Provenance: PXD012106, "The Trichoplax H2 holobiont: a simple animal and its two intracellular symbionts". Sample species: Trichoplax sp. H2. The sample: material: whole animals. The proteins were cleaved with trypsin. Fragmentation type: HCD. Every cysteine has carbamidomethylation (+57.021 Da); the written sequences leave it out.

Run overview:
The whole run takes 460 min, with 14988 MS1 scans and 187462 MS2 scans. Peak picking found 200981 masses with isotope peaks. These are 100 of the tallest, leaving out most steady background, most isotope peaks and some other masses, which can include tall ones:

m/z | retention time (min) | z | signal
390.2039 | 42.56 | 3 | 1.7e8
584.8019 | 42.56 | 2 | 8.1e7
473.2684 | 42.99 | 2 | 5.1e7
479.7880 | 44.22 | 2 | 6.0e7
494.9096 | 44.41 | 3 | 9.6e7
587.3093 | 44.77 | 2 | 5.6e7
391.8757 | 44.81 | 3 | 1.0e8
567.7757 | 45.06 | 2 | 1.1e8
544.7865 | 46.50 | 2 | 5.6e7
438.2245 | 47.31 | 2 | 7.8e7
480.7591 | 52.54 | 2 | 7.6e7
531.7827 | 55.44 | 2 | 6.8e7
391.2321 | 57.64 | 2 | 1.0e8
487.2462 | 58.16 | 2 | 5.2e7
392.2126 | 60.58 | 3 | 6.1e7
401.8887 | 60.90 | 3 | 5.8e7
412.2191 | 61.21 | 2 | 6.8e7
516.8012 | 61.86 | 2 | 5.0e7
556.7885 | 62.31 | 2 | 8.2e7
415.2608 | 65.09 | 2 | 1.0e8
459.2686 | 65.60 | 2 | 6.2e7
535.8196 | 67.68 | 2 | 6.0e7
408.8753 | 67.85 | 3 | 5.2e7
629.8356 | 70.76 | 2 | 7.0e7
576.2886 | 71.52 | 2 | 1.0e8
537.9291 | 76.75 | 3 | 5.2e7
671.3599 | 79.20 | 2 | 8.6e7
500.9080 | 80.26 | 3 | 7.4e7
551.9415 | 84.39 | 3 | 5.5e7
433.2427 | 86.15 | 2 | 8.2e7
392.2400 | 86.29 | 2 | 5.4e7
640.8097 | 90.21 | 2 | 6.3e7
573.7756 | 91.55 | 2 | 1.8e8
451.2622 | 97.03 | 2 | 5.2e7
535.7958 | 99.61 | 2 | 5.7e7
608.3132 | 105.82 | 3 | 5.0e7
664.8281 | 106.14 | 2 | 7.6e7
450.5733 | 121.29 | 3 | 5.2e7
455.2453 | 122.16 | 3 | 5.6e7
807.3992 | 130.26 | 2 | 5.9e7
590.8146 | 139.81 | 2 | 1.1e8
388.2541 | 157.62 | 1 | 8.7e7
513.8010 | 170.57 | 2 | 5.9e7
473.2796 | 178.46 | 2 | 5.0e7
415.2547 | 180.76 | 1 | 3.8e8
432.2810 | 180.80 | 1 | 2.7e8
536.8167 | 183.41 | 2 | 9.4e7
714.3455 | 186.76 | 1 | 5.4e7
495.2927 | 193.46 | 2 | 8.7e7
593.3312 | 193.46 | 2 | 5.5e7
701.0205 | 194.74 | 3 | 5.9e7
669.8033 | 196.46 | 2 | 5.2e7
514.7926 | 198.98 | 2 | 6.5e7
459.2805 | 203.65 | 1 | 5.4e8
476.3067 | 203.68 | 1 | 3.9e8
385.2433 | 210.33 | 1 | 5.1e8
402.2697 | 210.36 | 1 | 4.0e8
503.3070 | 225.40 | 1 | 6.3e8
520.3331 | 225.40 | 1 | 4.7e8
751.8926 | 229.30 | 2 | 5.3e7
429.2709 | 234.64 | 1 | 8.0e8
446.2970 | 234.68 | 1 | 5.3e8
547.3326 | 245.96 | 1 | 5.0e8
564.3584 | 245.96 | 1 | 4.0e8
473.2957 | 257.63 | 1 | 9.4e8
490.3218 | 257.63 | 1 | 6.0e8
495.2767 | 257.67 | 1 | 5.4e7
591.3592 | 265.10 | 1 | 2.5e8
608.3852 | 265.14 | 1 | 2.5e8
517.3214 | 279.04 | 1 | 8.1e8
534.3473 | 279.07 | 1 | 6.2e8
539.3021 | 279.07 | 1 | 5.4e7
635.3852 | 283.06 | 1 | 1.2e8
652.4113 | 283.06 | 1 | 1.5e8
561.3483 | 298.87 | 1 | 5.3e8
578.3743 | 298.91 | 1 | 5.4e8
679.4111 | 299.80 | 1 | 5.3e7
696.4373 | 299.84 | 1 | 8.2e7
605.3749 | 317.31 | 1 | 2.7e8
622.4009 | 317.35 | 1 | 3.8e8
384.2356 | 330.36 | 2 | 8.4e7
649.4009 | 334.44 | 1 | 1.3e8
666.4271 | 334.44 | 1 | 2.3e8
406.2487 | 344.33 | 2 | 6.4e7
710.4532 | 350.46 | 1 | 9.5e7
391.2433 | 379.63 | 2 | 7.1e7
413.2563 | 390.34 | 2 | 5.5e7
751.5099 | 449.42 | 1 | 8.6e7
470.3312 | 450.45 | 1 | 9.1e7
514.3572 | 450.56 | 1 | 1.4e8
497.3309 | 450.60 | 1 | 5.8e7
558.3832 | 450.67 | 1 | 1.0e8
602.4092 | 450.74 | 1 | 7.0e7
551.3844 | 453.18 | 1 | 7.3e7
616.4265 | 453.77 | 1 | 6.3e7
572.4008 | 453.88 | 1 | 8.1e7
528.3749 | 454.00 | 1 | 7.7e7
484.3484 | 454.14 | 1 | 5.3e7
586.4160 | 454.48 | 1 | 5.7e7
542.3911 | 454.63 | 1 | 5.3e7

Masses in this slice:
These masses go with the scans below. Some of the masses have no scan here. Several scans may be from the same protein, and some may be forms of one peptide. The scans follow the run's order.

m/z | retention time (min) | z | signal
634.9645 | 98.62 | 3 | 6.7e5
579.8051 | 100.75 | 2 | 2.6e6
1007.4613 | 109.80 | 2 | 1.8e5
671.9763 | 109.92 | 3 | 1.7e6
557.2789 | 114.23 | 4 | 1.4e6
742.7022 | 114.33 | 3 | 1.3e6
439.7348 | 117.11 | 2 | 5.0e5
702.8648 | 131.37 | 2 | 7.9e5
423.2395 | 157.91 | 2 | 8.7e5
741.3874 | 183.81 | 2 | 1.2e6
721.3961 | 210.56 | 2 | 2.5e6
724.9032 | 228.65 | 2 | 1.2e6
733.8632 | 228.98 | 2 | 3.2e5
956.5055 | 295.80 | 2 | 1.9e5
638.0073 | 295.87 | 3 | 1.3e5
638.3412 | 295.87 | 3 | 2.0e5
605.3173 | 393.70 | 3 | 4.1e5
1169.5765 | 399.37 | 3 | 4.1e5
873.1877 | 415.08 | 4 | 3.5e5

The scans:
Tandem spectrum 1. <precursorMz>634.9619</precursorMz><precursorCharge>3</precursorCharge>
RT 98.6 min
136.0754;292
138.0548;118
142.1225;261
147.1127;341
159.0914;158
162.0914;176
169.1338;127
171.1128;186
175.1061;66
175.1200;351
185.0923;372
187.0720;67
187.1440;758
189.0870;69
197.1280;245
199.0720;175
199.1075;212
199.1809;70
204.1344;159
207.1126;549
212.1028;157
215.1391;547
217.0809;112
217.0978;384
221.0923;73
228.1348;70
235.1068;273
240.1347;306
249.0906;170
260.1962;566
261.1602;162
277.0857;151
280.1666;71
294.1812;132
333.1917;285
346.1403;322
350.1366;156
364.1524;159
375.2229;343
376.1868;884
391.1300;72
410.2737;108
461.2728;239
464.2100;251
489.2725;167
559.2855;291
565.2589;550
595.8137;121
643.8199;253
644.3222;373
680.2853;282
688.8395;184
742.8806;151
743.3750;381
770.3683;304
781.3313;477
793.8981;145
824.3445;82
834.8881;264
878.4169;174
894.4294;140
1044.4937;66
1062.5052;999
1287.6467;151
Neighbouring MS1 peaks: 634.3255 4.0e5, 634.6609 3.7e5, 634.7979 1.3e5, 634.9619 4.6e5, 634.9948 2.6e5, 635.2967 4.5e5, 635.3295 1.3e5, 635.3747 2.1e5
Best candidate: FSEYGEKPAITDTSSDR (confidence 0.99)
Identified fragments: 1062.51 = y10, 565.26 = y5, 207.11 = a2, 781.33 = y7, 217.10 = b2-H2O, 175.12 = y1, 346.14 = b3-H2O, 770.37 = y14 2+, 136.08 = Imm-Y, 680.29 = y6, 235.11 = b2, 834.89 = y15 2+, 464.21 = y4, 688.84 = y13 2+, 878.42 = y16 2+, 364.15 = b3, 350.14 = int EYG, 894.43 = y8, 595.81 = y11 2+, 410.27 = int KPAI, 824.34 = b7-NH3, 1044.49 = y10-H2O

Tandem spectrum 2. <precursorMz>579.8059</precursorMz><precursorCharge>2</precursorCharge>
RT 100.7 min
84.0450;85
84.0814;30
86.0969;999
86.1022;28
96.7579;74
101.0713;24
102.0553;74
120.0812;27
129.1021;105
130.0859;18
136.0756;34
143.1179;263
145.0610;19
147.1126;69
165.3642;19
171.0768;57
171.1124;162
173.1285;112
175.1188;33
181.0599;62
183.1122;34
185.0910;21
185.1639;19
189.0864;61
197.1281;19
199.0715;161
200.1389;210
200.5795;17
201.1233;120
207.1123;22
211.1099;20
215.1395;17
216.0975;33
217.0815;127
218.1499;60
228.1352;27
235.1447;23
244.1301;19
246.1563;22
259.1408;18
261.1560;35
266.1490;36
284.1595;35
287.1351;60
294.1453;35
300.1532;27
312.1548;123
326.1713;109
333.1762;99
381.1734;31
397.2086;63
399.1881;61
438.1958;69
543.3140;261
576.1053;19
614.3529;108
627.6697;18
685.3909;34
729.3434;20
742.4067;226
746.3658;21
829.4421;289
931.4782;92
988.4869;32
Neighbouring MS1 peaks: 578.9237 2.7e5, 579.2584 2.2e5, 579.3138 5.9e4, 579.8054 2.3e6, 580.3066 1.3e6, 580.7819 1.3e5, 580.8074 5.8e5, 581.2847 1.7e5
Best candidate: ESISGAAPLDAK (confidence 0.99)
Identified fragments: 86.10 = Imm-L/I, 829.44 = y9, 543.31 = y5, 742.41 = y8, 200.14 = y2-H2O, 199.07 = b2-H2O, 217.08 = b2, 312.15 = b3-H2O, 201.12 = y2-NH3, 326.17 = int PLD, 614.35 = y6, 129.10 = y1-H2O, 333.18 = y3, 84.05 = Imm-E-H2O, 102.06 = a1, 147.11 = y1, 397.21 = int APLD, 189.09 = a2, 399.19 = b4-H2O, 218.15 = y2, 287.14 = int SGAA, 685.39 = y7, 216.10 = int SGA, 84.08 = Imm-K-NH3, 300.15 = int LDA, 145.06 = int SG, 130.09 = y1-NH3

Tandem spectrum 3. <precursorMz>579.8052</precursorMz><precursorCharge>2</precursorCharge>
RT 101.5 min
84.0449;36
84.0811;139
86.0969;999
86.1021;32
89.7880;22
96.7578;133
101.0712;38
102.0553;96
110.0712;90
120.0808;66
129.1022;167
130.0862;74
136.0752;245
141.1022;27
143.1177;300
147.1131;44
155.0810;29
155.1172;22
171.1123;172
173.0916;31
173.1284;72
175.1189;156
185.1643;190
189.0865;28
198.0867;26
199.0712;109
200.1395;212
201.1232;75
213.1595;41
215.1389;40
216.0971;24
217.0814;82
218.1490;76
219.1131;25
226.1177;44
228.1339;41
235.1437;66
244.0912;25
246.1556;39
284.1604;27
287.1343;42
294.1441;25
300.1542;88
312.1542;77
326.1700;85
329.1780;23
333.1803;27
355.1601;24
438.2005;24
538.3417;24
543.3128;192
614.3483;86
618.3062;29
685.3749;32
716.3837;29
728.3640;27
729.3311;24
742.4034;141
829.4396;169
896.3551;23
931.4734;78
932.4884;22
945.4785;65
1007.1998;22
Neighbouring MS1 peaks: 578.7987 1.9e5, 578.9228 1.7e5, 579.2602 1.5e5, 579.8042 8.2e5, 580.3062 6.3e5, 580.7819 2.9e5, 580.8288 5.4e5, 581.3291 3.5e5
The same precursor as scan 2. Recurring here: scan 2's b2, y1, y2, y3, y5, y6, y8 and y9.
Best candidate: ESISGAAPLDAK (confidence 0.99)
Identified fragments: 86.10 = Imm-L/I, 200.14 = y2-H2O, 543.31 = y5, 829.44 = y9, 129.10 = y1-H2O, 742.40 = y8, 84.08 = Imm-K-NH3, 199.07 = b2-H2O, 102.06 = a1, 300.15 = int LDA, 614.35 = y6, 326.17 = int PLD, 217.08 = b2, 312.15 = b3-H2O, 218.15 = y2, 201.12 = y2-NH3, 130.09 = y1-NH3, 147.11 = y1, 287.13 = int SGAA, 84.04 = Imm-E-H2O, 189.09 = a2, 333.18 = y3, 198.09 = int SGA-H2O, 216.10 = int SGA

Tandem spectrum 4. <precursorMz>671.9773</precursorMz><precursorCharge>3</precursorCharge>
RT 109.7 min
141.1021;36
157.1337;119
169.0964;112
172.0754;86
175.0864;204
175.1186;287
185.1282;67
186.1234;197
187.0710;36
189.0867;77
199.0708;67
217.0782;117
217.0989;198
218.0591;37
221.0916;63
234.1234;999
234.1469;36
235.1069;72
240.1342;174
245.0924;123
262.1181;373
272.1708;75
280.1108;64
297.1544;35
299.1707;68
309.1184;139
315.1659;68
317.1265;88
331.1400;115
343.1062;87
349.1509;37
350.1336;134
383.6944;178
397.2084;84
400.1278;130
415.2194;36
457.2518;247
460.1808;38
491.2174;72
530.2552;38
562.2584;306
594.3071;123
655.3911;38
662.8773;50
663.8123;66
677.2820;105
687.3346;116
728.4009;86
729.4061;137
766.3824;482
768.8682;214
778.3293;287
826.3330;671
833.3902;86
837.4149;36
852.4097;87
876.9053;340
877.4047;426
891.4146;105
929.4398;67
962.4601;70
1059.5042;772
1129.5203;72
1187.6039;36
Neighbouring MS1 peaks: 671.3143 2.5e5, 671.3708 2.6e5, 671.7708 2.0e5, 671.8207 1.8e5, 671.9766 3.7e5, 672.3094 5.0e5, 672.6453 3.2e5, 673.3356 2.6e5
Best candidate: NFSEYGEKPAITDANSDR (confidence 0.99)
Identified fragments: 234.12 = a2, 1059.50 = y10, 877.40 = y16 2+ iso1, 262.12 = b2, 876.91 = y16 2+, 562.26 = y5, 778.33 = y7, 175.12 = y1, 768.87 = y14 2+, 217.10 = int FS-H2O, 350.13 = int EYG, 245.09 = b2-NH3, 594.31 = y11 2+, 157.13 = int AI-CO, 687.33 = y13 2+, 331.14 = b3-H2O, 169.10 = int PA, 677.28 = y6, 891.41 = y8, 833.39 = y15 2+, 235.11 = int FS, 491.22 = y4, 962.46 = y9, 315.17 = int GEK, 185.13 = int AI, 221.09 = int YG, 530.26 = y10 2+, 460.18 = b4-H2O, 349.15 = b3, 1187.60 = y11, 187.07 = int GE, 141.10 = int PA-CO, 297.15 = int GEK-H2O

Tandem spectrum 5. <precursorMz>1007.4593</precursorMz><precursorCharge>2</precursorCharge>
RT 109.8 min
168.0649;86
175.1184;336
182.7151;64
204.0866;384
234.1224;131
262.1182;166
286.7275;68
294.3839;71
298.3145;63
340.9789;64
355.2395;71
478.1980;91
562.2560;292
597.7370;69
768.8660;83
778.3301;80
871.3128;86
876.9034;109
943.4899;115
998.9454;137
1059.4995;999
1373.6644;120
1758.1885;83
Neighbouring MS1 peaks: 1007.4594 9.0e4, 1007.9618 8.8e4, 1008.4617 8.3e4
Same neutral mass as scan 4, in a different charge state and at about the same time. The peaks in common include scan 4's b2, y1, y5, y7, y10, y14 2+ and y16 2+.
Best candidate: NFSEYGEKPAITDANSDR (confidence 0.90)
Identified fragments: 1059.50 = y10, 175.12 = y1, 562.26 = y5, 262.12 = b2, 998.95 = precursor-NH3 2+, 234.12 = a2, 1373.66 = y13, 876.90 = y16 2+, 768.87 = y14 2+, 778.33 = y7

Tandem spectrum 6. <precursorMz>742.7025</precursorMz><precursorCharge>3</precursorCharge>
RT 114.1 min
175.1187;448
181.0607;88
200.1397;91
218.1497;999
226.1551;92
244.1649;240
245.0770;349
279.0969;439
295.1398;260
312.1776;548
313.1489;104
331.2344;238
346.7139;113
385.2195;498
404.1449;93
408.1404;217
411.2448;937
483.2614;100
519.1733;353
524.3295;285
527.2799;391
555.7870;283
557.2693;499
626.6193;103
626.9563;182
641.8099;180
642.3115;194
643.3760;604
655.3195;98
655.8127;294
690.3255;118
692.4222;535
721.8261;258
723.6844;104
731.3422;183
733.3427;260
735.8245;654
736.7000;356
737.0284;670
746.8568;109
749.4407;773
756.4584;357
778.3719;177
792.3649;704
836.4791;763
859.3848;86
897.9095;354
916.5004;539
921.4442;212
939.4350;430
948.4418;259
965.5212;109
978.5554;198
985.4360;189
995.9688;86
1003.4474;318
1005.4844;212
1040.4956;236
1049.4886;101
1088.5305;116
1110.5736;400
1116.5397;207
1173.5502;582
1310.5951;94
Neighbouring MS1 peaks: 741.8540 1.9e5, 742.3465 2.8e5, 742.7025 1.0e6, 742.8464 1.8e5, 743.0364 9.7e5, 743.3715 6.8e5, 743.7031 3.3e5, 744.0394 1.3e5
Best candidate: RIDGDSSQGSIGHCLPNTLAK (confidence 0.99)
Identified fragments: 218.15 = y2, 792.36 = b15 2+, 737.03 = precursor-NH3 3+, 735.82 = b14 2+, 643.38 = y6, 1173.55 = b12, 916.50 = y8, 557.27 = b5, 385.22 = b3, 939.44 = b18-H2O 2+, 1110.57 = y10, 527.28 = y9 2+, 756.46 = y7, 736.70 = precursor-H2O 3+, 897.91 = b17 2+, 1003.45 = b10, 655.81 = b13 2+, 555.79 = y10 2+, 295.14 = int PNT-H2O, 948.44 = b18 2+, 331.23 = y3, 1040.50 = b20 2+, 921.44 = y18 2+, 1116.54 = b11, 985.44 = b10-H2O, 731.34 = b7, 1088.53 = a11, 313.15 = int PNT, 1310.60 = b13, 200.14 = y2-H2O, 859.38 = b8, 995.97 = b19-H2O 2+

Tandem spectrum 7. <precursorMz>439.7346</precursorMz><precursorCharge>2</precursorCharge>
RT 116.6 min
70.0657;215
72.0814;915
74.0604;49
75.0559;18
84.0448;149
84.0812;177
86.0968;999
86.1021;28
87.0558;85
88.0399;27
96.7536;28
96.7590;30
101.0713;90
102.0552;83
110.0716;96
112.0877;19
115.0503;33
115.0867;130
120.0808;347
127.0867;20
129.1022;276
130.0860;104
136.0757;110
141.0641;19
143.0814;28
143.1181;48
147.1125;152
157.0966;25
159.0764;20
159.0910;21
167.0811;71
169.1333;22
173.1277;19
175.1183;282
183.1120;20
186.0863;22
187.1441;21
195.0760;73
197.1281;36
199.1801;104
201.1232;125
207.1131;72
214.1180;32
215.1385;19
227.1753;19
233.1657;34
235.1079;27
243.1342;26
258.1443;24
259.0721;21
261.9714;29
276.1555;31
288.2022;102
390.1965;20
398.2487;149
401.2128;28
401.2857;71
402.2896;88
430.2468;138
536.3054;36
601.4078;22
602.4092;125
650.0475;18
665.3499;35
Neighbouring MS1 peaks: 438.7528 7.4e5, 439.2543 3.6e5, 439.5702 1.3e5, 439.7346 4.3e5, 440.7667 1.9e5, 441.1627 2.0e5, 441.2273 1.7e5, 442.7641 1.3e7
Best candidate: GGVEFLEK (confidence 0.55)
Identified fragments: 86.10 = Imm-L/I, 72.08 = Imm-V, 120.08 = Imm-F, 129.10 = y1-H2O, 84.08 = Imm-K-NH3, 147.11 = y1, 84.04 = Imm-E-H2O, 130.09 = y1-NH3, 87.06 = a2, 102.06 = Imm-E, 536.31 = y4, 665.35 = y5, 115.05 = b2, 214.12 = b3, 276.16 = y2, 243.13 = int LE, 157.10 = int GV, 258.14 = y2-H2O, 215.14 = int LE-CO

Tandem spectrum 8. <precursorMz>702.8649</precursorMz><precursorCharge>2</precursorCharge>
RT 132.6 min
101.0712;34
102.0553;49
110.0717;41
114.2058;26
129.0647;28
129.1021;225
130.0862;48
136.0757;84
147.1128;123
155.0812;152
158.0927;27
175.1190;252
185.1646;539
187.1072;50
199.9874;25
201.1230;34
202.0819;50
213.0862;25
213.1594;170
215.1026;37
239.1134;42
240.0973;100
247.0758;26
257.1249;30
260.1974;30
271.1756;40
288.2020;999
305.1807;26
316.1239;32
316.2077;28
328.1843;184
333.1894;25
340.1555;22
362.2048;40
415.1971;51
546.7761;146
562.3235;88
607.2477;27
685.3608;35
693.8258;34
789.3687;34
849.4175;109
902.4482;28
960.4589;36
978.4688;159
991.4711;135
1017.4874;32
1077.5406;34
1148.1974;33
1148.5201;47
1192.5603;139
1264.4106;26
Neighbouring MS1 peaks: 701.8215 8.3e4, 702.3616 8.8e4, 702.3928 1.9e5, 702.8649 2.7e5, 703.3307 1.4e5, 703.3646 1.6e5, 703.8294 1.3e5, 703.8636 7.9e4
Best candidate: IVDVETGESLGTGK (confidence 0.99)
Identified fragments: 185.16 = a2, 129.10 = y1-H2O, 328.18 = b3, 213.16 = b2, 978.47 = y10, 1192.56 = y12, 147.11 = y1, 849.42 = y9, 562.32 = y6, 187.11 = y2-NH3, 102.06 = Imm-E, 130.09 = y1-NH3, 362.20 = y4, 960.46 = y10-H2O, 1077.54 = y11, 305.18 = y3

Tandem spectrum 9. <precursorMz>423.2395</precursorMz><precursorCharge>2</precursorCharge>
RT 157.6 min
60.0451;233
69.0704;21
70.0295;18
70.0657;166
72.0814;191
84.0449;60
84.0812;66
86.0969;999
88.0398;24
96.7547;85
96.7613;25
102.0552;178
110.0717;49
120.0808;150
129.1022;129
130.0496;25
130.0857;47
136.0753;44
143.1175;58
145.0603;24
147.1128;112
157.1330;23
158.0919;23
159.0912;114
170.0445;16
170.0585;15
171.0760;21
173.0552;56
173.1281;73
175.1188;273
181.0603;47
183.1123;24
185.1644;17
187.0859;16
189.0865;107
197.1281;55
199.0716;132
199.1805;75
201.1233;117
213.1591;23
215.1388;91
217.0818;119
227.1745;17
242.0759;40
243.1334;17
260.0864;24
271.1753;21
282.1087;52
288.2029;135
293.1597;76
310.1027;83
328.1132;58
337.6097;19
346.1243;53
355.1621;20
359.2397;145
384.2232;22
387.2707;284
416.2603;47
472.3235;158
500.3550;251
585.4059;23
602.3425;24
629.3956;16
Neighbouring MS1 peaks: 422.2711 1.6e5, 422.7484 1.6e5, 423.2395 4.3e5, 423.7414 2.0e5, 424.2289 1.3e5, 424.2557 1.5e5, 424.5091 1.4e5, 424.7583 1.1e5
Best candidate: [+42.0106]-SSEIVIR (confidence 0.99)
Identified fragments: 86.10 = Imm-L/I, 387.27 = y3, 175.12 = y1, 500.36 = y4, 60.05 = Imm-S, 72.08 = Imm-V, 102.06 = a1, 288.20 = y2, 199.07 = b2-H2O, 217.08 = b2, 189.09 = a2, 215.14 = int EI-CO, 84.04 = Imm-E-H2O, 328.11 = b3-H2O, 346.12 = b3, 130.05 = b1, 213.16 = int IV, 158.09 = y1-NH3, 271.18 = y2-NH3, 243.13 = int EI, 185.16 = int IV-CO, 629.40 = y5

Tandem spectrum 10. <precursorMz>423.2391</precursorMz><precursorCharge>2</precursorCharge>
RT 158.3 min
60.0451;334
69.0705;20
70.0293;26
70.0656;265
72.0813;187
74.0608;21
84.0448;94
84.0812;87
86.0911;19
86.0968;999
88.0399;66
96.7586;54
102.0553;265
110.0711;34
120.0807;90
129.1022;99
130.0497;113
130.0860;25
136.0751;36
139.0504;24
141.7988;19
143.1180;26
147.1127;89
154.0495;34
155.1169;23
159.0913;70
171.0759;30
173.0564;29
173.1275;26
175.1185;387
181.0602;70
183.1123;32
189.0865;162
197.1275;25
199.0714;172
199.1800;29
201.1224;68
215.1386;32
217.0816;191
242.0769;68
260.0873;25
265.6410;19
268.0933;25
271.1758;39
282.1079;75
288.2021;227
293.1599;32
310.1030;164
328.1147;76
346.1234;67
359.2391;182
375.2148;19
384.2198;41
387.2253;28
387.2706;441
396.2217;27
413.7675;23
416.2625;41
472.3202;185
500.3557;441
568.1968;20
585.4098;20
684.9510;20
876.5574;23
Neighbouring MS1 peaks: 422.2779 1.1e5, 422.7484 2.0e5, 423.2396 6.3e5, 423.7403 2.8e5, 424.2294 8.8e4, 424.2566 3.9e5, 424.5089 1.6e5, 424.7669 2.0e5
Same precursor as scan 9. The peaks in common include scan 9's b1, b2, b3, y1, y2, y3 and y4.
Best candidate: [+42.0106]-SSEIVIR (confidence 0.99)
Identified fragments: 86.10 = Imm-L/I, 387.27 = y3, 500.36 = y4, 175.12 = y1, 60.05 = Imm-S, 102.06 = a1, 288.20 = y2, 217.08 = b2, 72.08 = Imm-V, 199.07 = b2-H2O, 189.09 = a2, 130.05 = b1, 84.04 = Imm-E-H2O, 328.11 = b3-H2O, 346.12 = b3, 271.18 = y2-NH3

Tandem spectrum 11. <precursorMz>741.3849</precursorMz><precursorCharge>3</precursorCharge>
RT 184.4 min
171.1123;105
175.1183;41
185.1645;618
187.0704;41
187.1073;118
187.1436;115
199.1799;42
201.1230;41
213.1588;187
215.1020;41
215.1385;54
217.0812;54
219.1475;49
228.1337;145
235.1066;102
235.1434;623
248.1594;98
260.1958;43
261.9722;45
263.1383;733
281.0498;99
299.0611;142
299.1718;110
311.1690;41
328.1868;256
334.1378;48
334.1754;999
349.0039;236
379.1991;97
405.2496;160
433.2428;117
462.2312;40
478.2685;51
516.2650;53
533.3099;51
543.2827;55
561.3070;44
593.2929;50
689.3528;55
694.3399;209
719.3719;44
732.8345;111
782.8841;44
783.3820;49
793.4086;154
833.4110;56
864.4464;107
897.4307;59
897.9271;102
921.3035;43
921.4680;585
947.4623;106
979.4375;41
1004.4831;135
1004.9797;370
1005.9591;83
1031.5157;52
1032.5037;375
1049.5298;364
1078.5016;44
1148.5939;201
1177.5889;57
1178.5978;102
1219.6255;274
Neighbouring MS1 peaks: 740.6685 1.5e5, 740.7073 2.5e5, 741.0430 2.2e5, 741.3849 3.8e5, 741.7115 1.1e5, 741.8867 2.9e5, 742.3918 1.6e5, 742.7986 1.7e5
Best candidate: IVDVETGESLGTGKDGELCIK isolated at M+2 (confidence 0.75)
Identified fragments: 185.16 = a2, 1004.98 = y19 2+ iso1, 328.19 = b3, 213.16 = b2, 1004.48 = y19 2+, 1178.60 = y11 iso1, 897.93 = y17 2+ iso1, 897.43 = y17 2+, 1177.59 = y11, 689.35 = y13 2+, 533.31 = y4, 719.37 = y6, 260.20 = y2

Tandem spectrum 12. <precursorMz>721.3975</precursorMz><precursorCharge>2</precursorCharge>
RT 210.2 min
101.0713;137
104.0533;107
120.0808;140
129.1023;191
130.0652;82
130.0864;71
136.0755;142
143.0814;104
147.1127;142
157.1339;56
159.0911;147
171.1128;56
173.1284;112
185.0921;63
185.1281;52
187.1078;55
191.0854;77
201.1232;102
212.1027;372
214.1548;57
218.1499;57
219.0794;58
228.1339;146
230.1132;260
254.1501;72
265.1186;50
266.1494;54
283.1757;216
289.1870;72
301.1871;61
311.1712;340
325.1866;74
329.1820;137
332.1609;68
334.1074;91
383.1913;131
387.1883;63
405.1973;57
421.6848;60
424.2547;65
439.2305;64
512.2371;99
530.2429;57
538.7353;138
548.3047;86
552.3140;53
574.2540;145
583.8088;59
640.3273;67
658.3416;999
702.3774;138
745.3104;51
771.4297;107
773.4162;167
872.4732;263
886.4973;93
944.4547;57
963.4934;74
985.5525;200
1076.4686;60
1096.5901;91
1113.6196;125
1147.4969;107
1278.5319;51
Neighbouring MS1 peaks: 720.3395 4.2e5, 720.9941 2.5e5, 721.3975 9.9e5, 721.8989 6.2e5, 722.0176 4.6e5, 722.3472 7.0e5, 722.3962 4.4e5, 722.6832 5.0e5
Best candidate: no confident match
Several fragments fit a peptide of similar m/z: ADRDEASPYAAMLAAQDVAAK (3+), giving 147.11 = y1, 218.15 = y2, 289.19 = y3, 702.38 = y7, 745.31 = b7, 773.42 = y8, 886.50 = y9, 1076.47 = b10, 1147.50 = b11

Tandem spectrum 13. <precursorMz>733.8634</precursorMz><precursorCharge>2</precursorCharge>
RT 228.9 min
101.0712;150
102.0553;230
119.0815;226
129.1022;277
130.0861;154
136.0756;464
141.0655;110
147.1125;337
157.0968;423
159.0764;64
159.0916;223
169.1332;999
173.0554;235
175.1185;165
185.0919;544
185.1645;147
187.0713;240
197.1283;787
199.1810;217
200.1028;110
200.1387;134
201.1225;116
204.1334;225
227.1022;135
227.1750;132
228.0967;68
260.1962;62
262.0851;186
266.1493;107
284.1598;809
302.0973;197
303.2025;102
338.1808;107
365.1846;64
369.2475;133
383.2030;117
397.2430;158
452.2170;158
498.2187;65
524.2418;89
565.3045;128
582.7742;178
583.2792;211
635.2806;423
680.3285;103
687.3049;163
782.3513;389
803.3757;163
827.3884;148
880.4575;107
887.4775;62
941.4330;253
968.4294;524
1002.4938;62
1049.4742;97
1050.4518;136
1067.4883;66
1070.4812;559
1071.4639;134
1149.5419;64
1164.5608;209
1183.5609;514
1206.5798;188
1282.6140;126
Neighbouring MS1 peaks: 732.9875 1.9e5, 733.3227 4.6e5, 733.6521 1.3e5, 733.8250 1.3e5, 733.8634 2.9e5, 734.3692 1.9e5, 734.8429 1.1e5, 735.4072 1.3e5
Best candidate: SPVIENFDLSSMK (confidence 0.99)
Identified fragments: 284.16 = b3, 1070.48 = y9, 185.09 = b2, 1183.56 = y10, 157.10 = a2, 147.11 = y1, 129.10 = y1-H2O, 941.43 = y8, 102.06 = Imm-E, 583.28 = y10-H2O 2+, 452.22 = y4, 397.24 = b4, 130.09 = y1-NH3, 827.39 = y7, 369.25 = a4, 565.30 = y5, 266.15 = b3-H2O, 680.33 = y6, 365.18 = y3
Likely also present: DGEPVWFGCDVGK (2+), giving 173.06 = b2, 204.13 = y2, 302.10 = b3, 303.20 = y3, 498.22 = b5, 635.28 = y6, 782.35 = y7, 968.43 = y8

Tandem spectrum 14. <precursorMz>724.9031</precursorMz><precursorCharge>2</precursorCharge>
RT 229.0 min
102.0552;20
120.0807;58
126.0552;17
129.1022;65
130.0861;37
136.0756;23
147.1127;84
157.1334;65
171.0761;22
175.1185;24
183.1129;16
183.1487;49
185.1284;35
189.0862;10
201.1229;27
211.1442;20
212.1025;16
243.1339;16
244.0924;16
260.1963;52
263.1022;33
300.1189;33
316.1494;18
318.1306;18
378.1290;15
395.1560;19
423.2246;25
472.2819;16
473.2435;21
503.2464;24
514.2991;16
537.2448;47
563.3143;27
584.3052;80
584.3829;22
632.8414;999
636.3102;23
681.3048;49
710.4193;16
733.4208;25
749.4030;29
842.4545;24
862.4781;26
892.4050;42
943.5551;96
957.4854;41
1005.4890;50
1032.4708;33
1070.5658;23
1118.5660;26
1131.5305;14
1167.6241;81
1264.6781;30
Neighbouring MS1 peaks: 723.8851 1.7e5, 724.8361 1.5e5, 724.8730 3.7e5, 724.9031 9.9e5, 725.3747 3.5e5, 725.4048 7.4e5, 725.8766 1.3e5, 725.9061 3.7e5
Best candidate: unassigned

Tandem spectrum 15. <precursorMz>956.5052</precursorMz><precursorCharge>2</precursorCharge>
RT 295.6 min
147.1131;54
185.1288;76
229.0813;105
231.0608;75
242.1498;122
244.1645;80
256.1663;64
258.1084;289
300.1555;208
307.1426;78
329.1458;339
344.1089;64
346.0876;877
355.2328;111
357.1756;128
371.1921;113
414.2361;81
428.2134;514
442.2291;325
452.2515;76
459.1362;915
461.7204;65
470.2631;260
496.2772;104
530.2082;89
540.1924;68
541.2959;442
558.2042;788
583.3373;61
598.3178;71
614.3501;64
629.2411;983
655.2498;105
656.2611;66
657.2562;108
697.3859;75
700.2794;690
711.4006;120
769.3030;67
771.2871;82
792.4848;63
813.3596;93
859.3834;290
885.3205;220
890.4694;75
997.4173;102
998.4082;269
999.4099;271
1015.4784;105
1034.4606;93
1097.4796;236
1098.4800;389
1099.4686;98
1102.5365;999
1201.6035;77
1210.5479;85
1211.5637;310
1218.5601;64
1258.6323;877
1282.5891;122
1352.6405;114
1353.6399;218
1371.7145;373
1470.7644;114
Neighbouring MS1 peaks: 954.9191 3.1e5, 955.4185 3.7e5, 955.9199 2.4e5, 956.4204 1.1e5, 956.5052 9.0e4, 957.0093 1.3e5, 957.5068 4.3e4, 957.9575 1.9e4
Best candidate: IADAAVIGVPDFEAGELPK (confidence 0.99)
Identified fragments: 1102.54 = y10, 1258.63 = y12, 541.30 = b6, 1371.71 = y13, 329.15 = int ADAA, 442.23 = b5, 258.11 = int ADA, 300.16 = b3, 357.18 = int DAAV, 242.15 = int AAV, 711.40 = b8, 1470.76 = y14, 371.19 = b4, 355.23 = int AAVI, 414.24 = a5, 244.16 = y2, 1201.60 = y11, 185.13 = b2, 890.47 = y8, 614.35 = y6, 147.11 = y1

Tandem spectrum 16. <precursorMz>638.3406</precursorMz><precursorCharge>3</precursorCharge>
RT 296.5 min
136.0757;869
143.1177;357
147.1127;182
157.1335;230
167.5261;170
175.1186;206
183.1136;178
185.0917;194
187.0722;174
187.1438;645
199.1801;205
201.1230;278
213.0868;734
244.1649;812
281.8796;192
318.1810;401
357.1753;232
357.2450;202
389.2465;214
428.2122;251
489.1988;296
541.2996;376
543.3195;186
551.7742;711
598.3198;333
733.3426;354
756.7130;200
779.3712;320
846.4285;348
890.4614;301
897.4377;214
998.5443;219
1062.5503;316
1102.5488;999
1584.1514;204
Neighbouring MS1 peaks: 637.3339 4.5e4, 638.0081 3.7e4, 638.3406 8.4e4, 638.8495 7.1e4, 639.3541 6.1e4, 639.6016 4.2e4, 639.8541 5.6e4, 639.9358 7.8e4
Best candidate: IADAAVIGVPDFEAGELPK isolated at M+1 (confidence 0.90)
Identified fragments: 1102.55 = y10, 244.16 = y2, 551.77 = y10 2+, 541.30 = b6, 890.46 = y8, 489.20 = int PDFE, 357.18 = int DAAV, 157.13 = a2, 357.25 = y3, 543.32 = y5, 147.11 = y1

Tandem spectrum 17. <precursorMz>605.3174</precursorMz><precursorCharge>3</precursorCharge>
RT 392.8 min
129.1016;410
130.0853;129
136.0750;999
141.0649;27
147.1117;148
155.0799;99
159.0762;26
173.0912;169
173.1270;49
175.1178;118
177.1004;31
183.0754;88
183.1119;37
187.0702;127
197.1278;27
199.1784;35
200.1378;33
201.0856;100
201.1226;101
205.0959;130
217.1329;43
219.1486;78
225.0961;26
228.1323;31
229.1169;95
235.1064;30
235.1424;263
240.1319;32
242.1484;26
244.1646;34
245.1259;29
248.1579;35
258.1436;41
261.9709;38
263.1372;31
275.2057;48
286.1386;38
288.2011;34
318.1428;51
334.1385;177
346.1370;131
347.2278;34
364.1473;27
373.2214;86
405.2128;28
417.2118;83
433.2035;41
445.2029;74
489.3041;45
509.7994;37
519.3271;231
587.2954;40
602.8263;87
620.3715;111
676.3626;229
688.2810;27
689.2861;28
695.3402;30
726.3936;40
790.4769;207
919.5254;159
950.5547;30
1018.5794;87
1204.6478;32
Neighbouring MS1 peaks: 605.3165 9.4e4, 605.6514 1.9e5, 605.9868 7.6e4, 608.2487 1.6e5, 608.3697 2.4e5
Best candidate: EAYVFGEVEGLTPFKK (confidence 0.99)
Identified fragments: 136.08 = Imm-Y, 129.10 = y1-H2O, 235.14 = int YV-CO, 519.33 = y4, 676.36 = y12 2+, 790.48 = y7, 334.14 = int FGE, 173.09 = a2, 919.53 = y8, 147.11 = y1, 346.14 = b3-H2O, 205.10 = int FG, 130.09 = y1-NH3, 187.07 = int GE, 620.37 = y5, 201.12 = int EV-CO, 201.09 = b2, 229.12 = int EV, 183.08 = b2-H2O, 602.83 = y11 2+, 1018.58 = y9, 373.22 = int PFK, 445.20 = b4-H2O, 275.21 = y2, 217.13 = int PF-CO, 433.20 = int VFGE, 286.14 = int GEV, 509.80 = y9 2+, 1204.65 = y11, 177.10 = int FG-CO, 263.14 = int YV, 235.11 = int AY, 245.13 = int PF, 364.15 = b3, 159.08 = int GE-CO

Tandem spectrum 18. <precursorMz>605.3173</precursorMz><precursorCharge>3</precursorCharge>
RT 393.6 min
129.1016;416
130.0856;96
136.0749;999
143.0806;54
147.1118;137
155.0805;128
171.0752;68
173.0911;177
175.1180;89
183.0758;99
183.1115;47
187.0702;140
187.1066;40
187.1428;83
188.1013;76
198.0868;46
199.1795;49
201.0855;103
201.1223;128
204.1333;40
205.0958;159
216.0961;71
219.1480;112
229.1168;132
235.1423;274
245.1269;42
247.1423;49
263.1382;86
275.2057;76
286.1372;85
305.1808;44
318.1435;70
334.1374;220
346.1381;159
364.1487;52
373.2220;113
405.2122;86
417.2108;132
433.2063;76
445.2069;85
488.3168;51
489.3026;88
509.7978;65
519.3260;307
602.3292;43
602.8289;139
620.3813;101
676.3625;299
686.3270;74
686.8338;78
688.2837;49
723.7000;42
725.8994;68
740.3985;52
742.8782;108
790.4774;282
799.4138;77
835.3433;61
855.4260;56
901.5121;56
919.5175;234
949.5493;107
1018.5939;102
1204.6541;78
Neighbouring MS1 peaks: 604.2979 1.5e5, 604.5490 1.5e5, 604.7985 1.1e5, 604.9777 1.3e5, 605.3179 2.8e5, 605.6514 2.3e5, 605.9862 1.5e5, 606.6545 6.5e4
Same precursor as scan 17. Shared peaks include scan 17's y4, y7, y8, y9, y9 2+, y11, y11 2+ and y12 2+.
Best candidate: EAYVFGEVEGLTPFKK (confidence 0.99)
Identified fragments: 136.07 = Imm-Y, 129.10 = y1-H2O, 519.33 = y4, 676.36 = y12 2+, 790.48 = y7, 235.14 = int YV-CO, 919.52 = y8, 334.14 = int FGE, 173.09 = a2, 346.14 = b3-H2O, 205.10 = int FG, 187.07 = int GE, 602.83 = y11 2+, 147.11 = y1, 229.12 = int EV, 201.12 = int EV-CO, 373.22 = int PFK, 219.15 = int VF-CO, 201.09 = b2, 1018.59 = y9, 183.08 = b2-H2O, 130.09 = y1-NH3, 263.14 = int YV, 286.14 = int GEV, 445.21 = b4-H2O, 1204.65 = y11, 433.21 = int VFGE, 275.21 = y2, 725.90 = y13 2+, 509.80 = y9 2+, 901.51 = y8-H2O, 364.15 = b3, 247.14 = int VF, 245.13 = int PF

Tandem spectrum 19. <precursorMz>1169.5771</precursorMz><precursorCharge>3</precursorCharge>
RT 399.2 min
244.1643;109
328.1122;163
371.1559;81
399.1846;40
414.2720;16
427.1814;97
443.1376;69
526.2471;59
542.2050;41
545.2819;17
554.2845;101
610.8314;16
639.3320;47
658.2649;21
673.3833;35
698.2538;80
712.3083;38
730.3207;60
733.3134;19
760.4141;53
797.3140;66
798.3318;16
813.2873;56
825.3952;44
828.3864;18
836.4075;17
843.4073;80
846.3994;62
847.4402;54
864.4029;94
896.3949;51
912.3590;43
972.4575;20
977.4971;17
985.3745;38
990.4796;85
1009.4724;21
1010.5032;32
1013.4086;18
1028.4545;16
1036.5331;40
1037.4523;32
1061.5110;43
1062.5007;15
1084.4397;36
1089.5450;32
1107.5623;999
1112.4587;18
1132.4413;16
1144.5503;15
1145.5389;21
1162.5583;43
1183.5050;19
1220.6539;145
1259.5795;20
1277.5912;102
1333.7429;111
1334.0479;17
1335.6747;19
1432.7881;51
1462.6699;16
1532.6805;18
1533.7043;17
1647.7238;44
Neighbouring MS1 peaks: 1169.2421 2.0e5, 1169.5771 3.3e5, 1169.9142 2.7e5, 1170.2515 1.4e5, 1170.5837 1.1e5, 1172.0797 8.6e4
Best candidate: LLEDDGSLFATDPSADPDDVVLIPYSSGTTGLPK isolated at M+1 (confidence 0.99)
Identified fragments: 1107.56 = y11, 328.11 = int DPD, 1220.65 = y12, 1333.74 = y13, 244.16 = y2, 1277.59 = b12, 554.28 = y11 2+, 427.18 = int PDDV, 990.48 = b9, 371.16 = int DPSA, 843.41 = b8, 443.14 = int DPDD, 730.32 = b7, 526.25 = int PDDVV, 847.44 = y9, 760.41 = y8, 1432.79 = y14, 639.33 = int PDDVVL, 825.40 = b8-H2O, 1647.72 = b16, 1061.51 = b10, 1162.56 = b11, 712.31 = b7-H2O, 673.38 = y7, 1089.55 = y11-H2O, 1010.50 = y10, 1259.58 = b12-H2O, 972.46 = b9-H2O, 1532.68 = b15, 545.28 = y11-H2O 2+, 414.27 = y4, 610.83 = y12 2+, 1144.55 = b11-H2O

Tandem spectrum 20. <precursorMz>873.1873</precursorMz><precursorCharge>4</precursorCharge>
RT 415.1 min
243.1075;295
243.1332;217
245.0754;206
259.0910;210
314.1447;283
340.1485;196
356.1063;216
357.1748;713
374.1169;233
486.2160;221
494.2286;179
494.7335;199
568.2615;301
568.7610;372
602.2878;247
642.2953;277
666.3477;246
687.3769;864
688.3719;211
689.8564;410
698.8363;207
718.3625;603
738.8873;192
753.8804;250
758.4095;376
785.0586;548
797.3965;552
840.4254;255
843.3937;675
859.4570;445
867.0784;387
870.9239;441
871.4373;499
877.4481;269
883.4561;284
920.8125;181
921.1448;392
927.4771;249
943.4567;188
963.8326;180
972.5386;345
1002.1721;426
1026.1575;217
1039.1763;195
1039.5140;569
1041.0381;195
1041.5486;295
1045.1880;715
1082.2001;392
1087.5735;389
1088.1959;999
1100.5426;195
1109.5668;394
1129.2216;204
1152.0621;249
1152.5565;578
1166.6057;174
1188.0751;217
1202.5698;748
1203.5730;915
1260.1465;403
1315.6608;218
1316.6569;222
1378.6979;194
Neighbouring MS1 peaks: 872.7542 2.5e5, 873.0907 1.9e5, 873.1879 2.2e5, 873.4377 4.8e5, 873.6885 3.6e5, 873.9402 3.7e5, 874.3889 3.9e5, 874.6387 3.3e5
Best candidate: NLEEDELQSTLHNLLFSAGPGHDLTAPSSQLR (confidence 0.99)
Identified fragments: 1088.20 = y30 3+, 687.38 = y6, 1045.19 = y29 3+, 357.17 = b3, 718.36 = y14 2+, 797.40 = y16 2+, 859.46 = y8, 870.92 = y17 2+, 1002.17 = y28 3+, 689.86 = y13 2+, 1260.15 = y24 2+, 1109.57 = y21 2+, 921.14 = y26 3+ iso1, 1087.57 = y10, 758.41 = y7, 972.54 = y9, 1041.55 = y20 2+ iso1, 840.43 = y24 3+, 753.88 = y15 2+, 927.48 = y18 2+, 374.12 = int EED, 486.22 = b4, 1315.66 = y25-NH3 2+, 243.13 = int LE, 356.11 = int EED-H2O, 259.09 = int EE, 245.08 = int ED, 340.15 = b3-NH3, 1041.04 = y20 2+, 1378.70 = y13, 920.81 = y26 3+, 963.83 = y27 3+

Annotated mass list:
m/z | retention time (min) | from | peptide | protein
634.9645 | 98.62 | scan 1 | FSEYGEKPAITDTSSDR | a variant or close relative of Luciferin 4-monooxygenase (B3RK46)
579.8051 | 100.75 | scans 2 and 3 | ESISGAAPLDAK | Luciferin 4-monooxygenase (B3RK46)
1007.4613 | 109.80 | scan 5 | NFSEYGEKPAITDANSDR | Luciferin 4-monooxygenase (B3RK46)
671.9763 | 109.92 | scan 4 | NFSEYGEKPAITDANSDR | Luciferin 4-monooxygenase (B3RK46)
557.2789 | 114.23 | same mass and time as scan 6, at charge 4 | RIDGDSSQGSIGHCLPNTLAK | Luciferin 4-monooxygenase (B3RK46)
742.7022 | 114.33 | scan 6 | RIDGDSSQGSIGHCLPNTLAK | Luciferin 4-monooxygenase (B3RK46)
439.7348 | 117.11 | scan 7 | GGVEFLEK (uncertain) | Luciferin 4-monooxygenase (B3RK46), if the peptide is right
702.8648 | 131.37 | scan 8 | IVDVETGESLGTGK | Luciferin 4-monooxygenase (B3RK46)
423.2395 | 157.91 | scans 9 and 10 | [+42.0106]-SSEIVIR | Luciferin 4-monooxygenase (B3RK46)
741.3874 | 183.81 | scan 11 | IVDVETGESLGTGKDGELCIK isolated at M+2 (uncertain) | Luciferin 4-monooxygenase (B3RK46), if the peptide is right
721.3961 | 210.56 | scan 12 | unknown | -
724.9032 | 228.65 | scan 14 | unknown | -
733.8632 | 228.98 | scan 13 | SPVIENFDLSSMK | Luciferin 4-monooxygenase (B3RK46)
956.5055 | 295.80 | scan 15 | IADAAVIGVPDFEAGELPK | Luciferin 4-monooxygenase (B3RK46)
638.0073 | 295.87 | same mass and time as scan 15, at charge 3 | IADAAVIGVPDFEAGELPK | Luciferin 4-monooxygenase (B3RK46)
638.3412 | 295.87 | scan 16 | IADAAVIGVPDFEAGELPK isolated at M+1 | Luciferin 4-monooxygenase (B3RK46)
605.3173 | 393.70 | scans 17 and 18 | EAYVFGEVEGLTPFKK | Luciferin 4-monooxygenase (B3RK46)
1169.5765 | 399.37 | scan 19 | LLEDDGSLFATDPSADPDDVVLIPYSSGTTGLPK isolated at M+1 | Luciferin 4-monooxygenase (B3RK46)
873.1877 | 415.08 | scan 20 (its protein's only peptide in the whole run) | NLEEDELQSTLHNLLFSAGPGHDLTAPSSQLR | Translation initiation factor eIF2B subunit beta (B3S0Y7) (rests on one peptide)

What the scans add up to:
- Scans 1, 2, 3, 4, 5, 6, 8, 9, 10, 13, 15, 16, 17, 18 and 19: 10 peptides of Luciferin 4-monooxygenase (TRIADDRAFT_20283, B3RK46, Trichoplax adhaerens) or of its close relatives. Scans 7 and 11 may belong here too.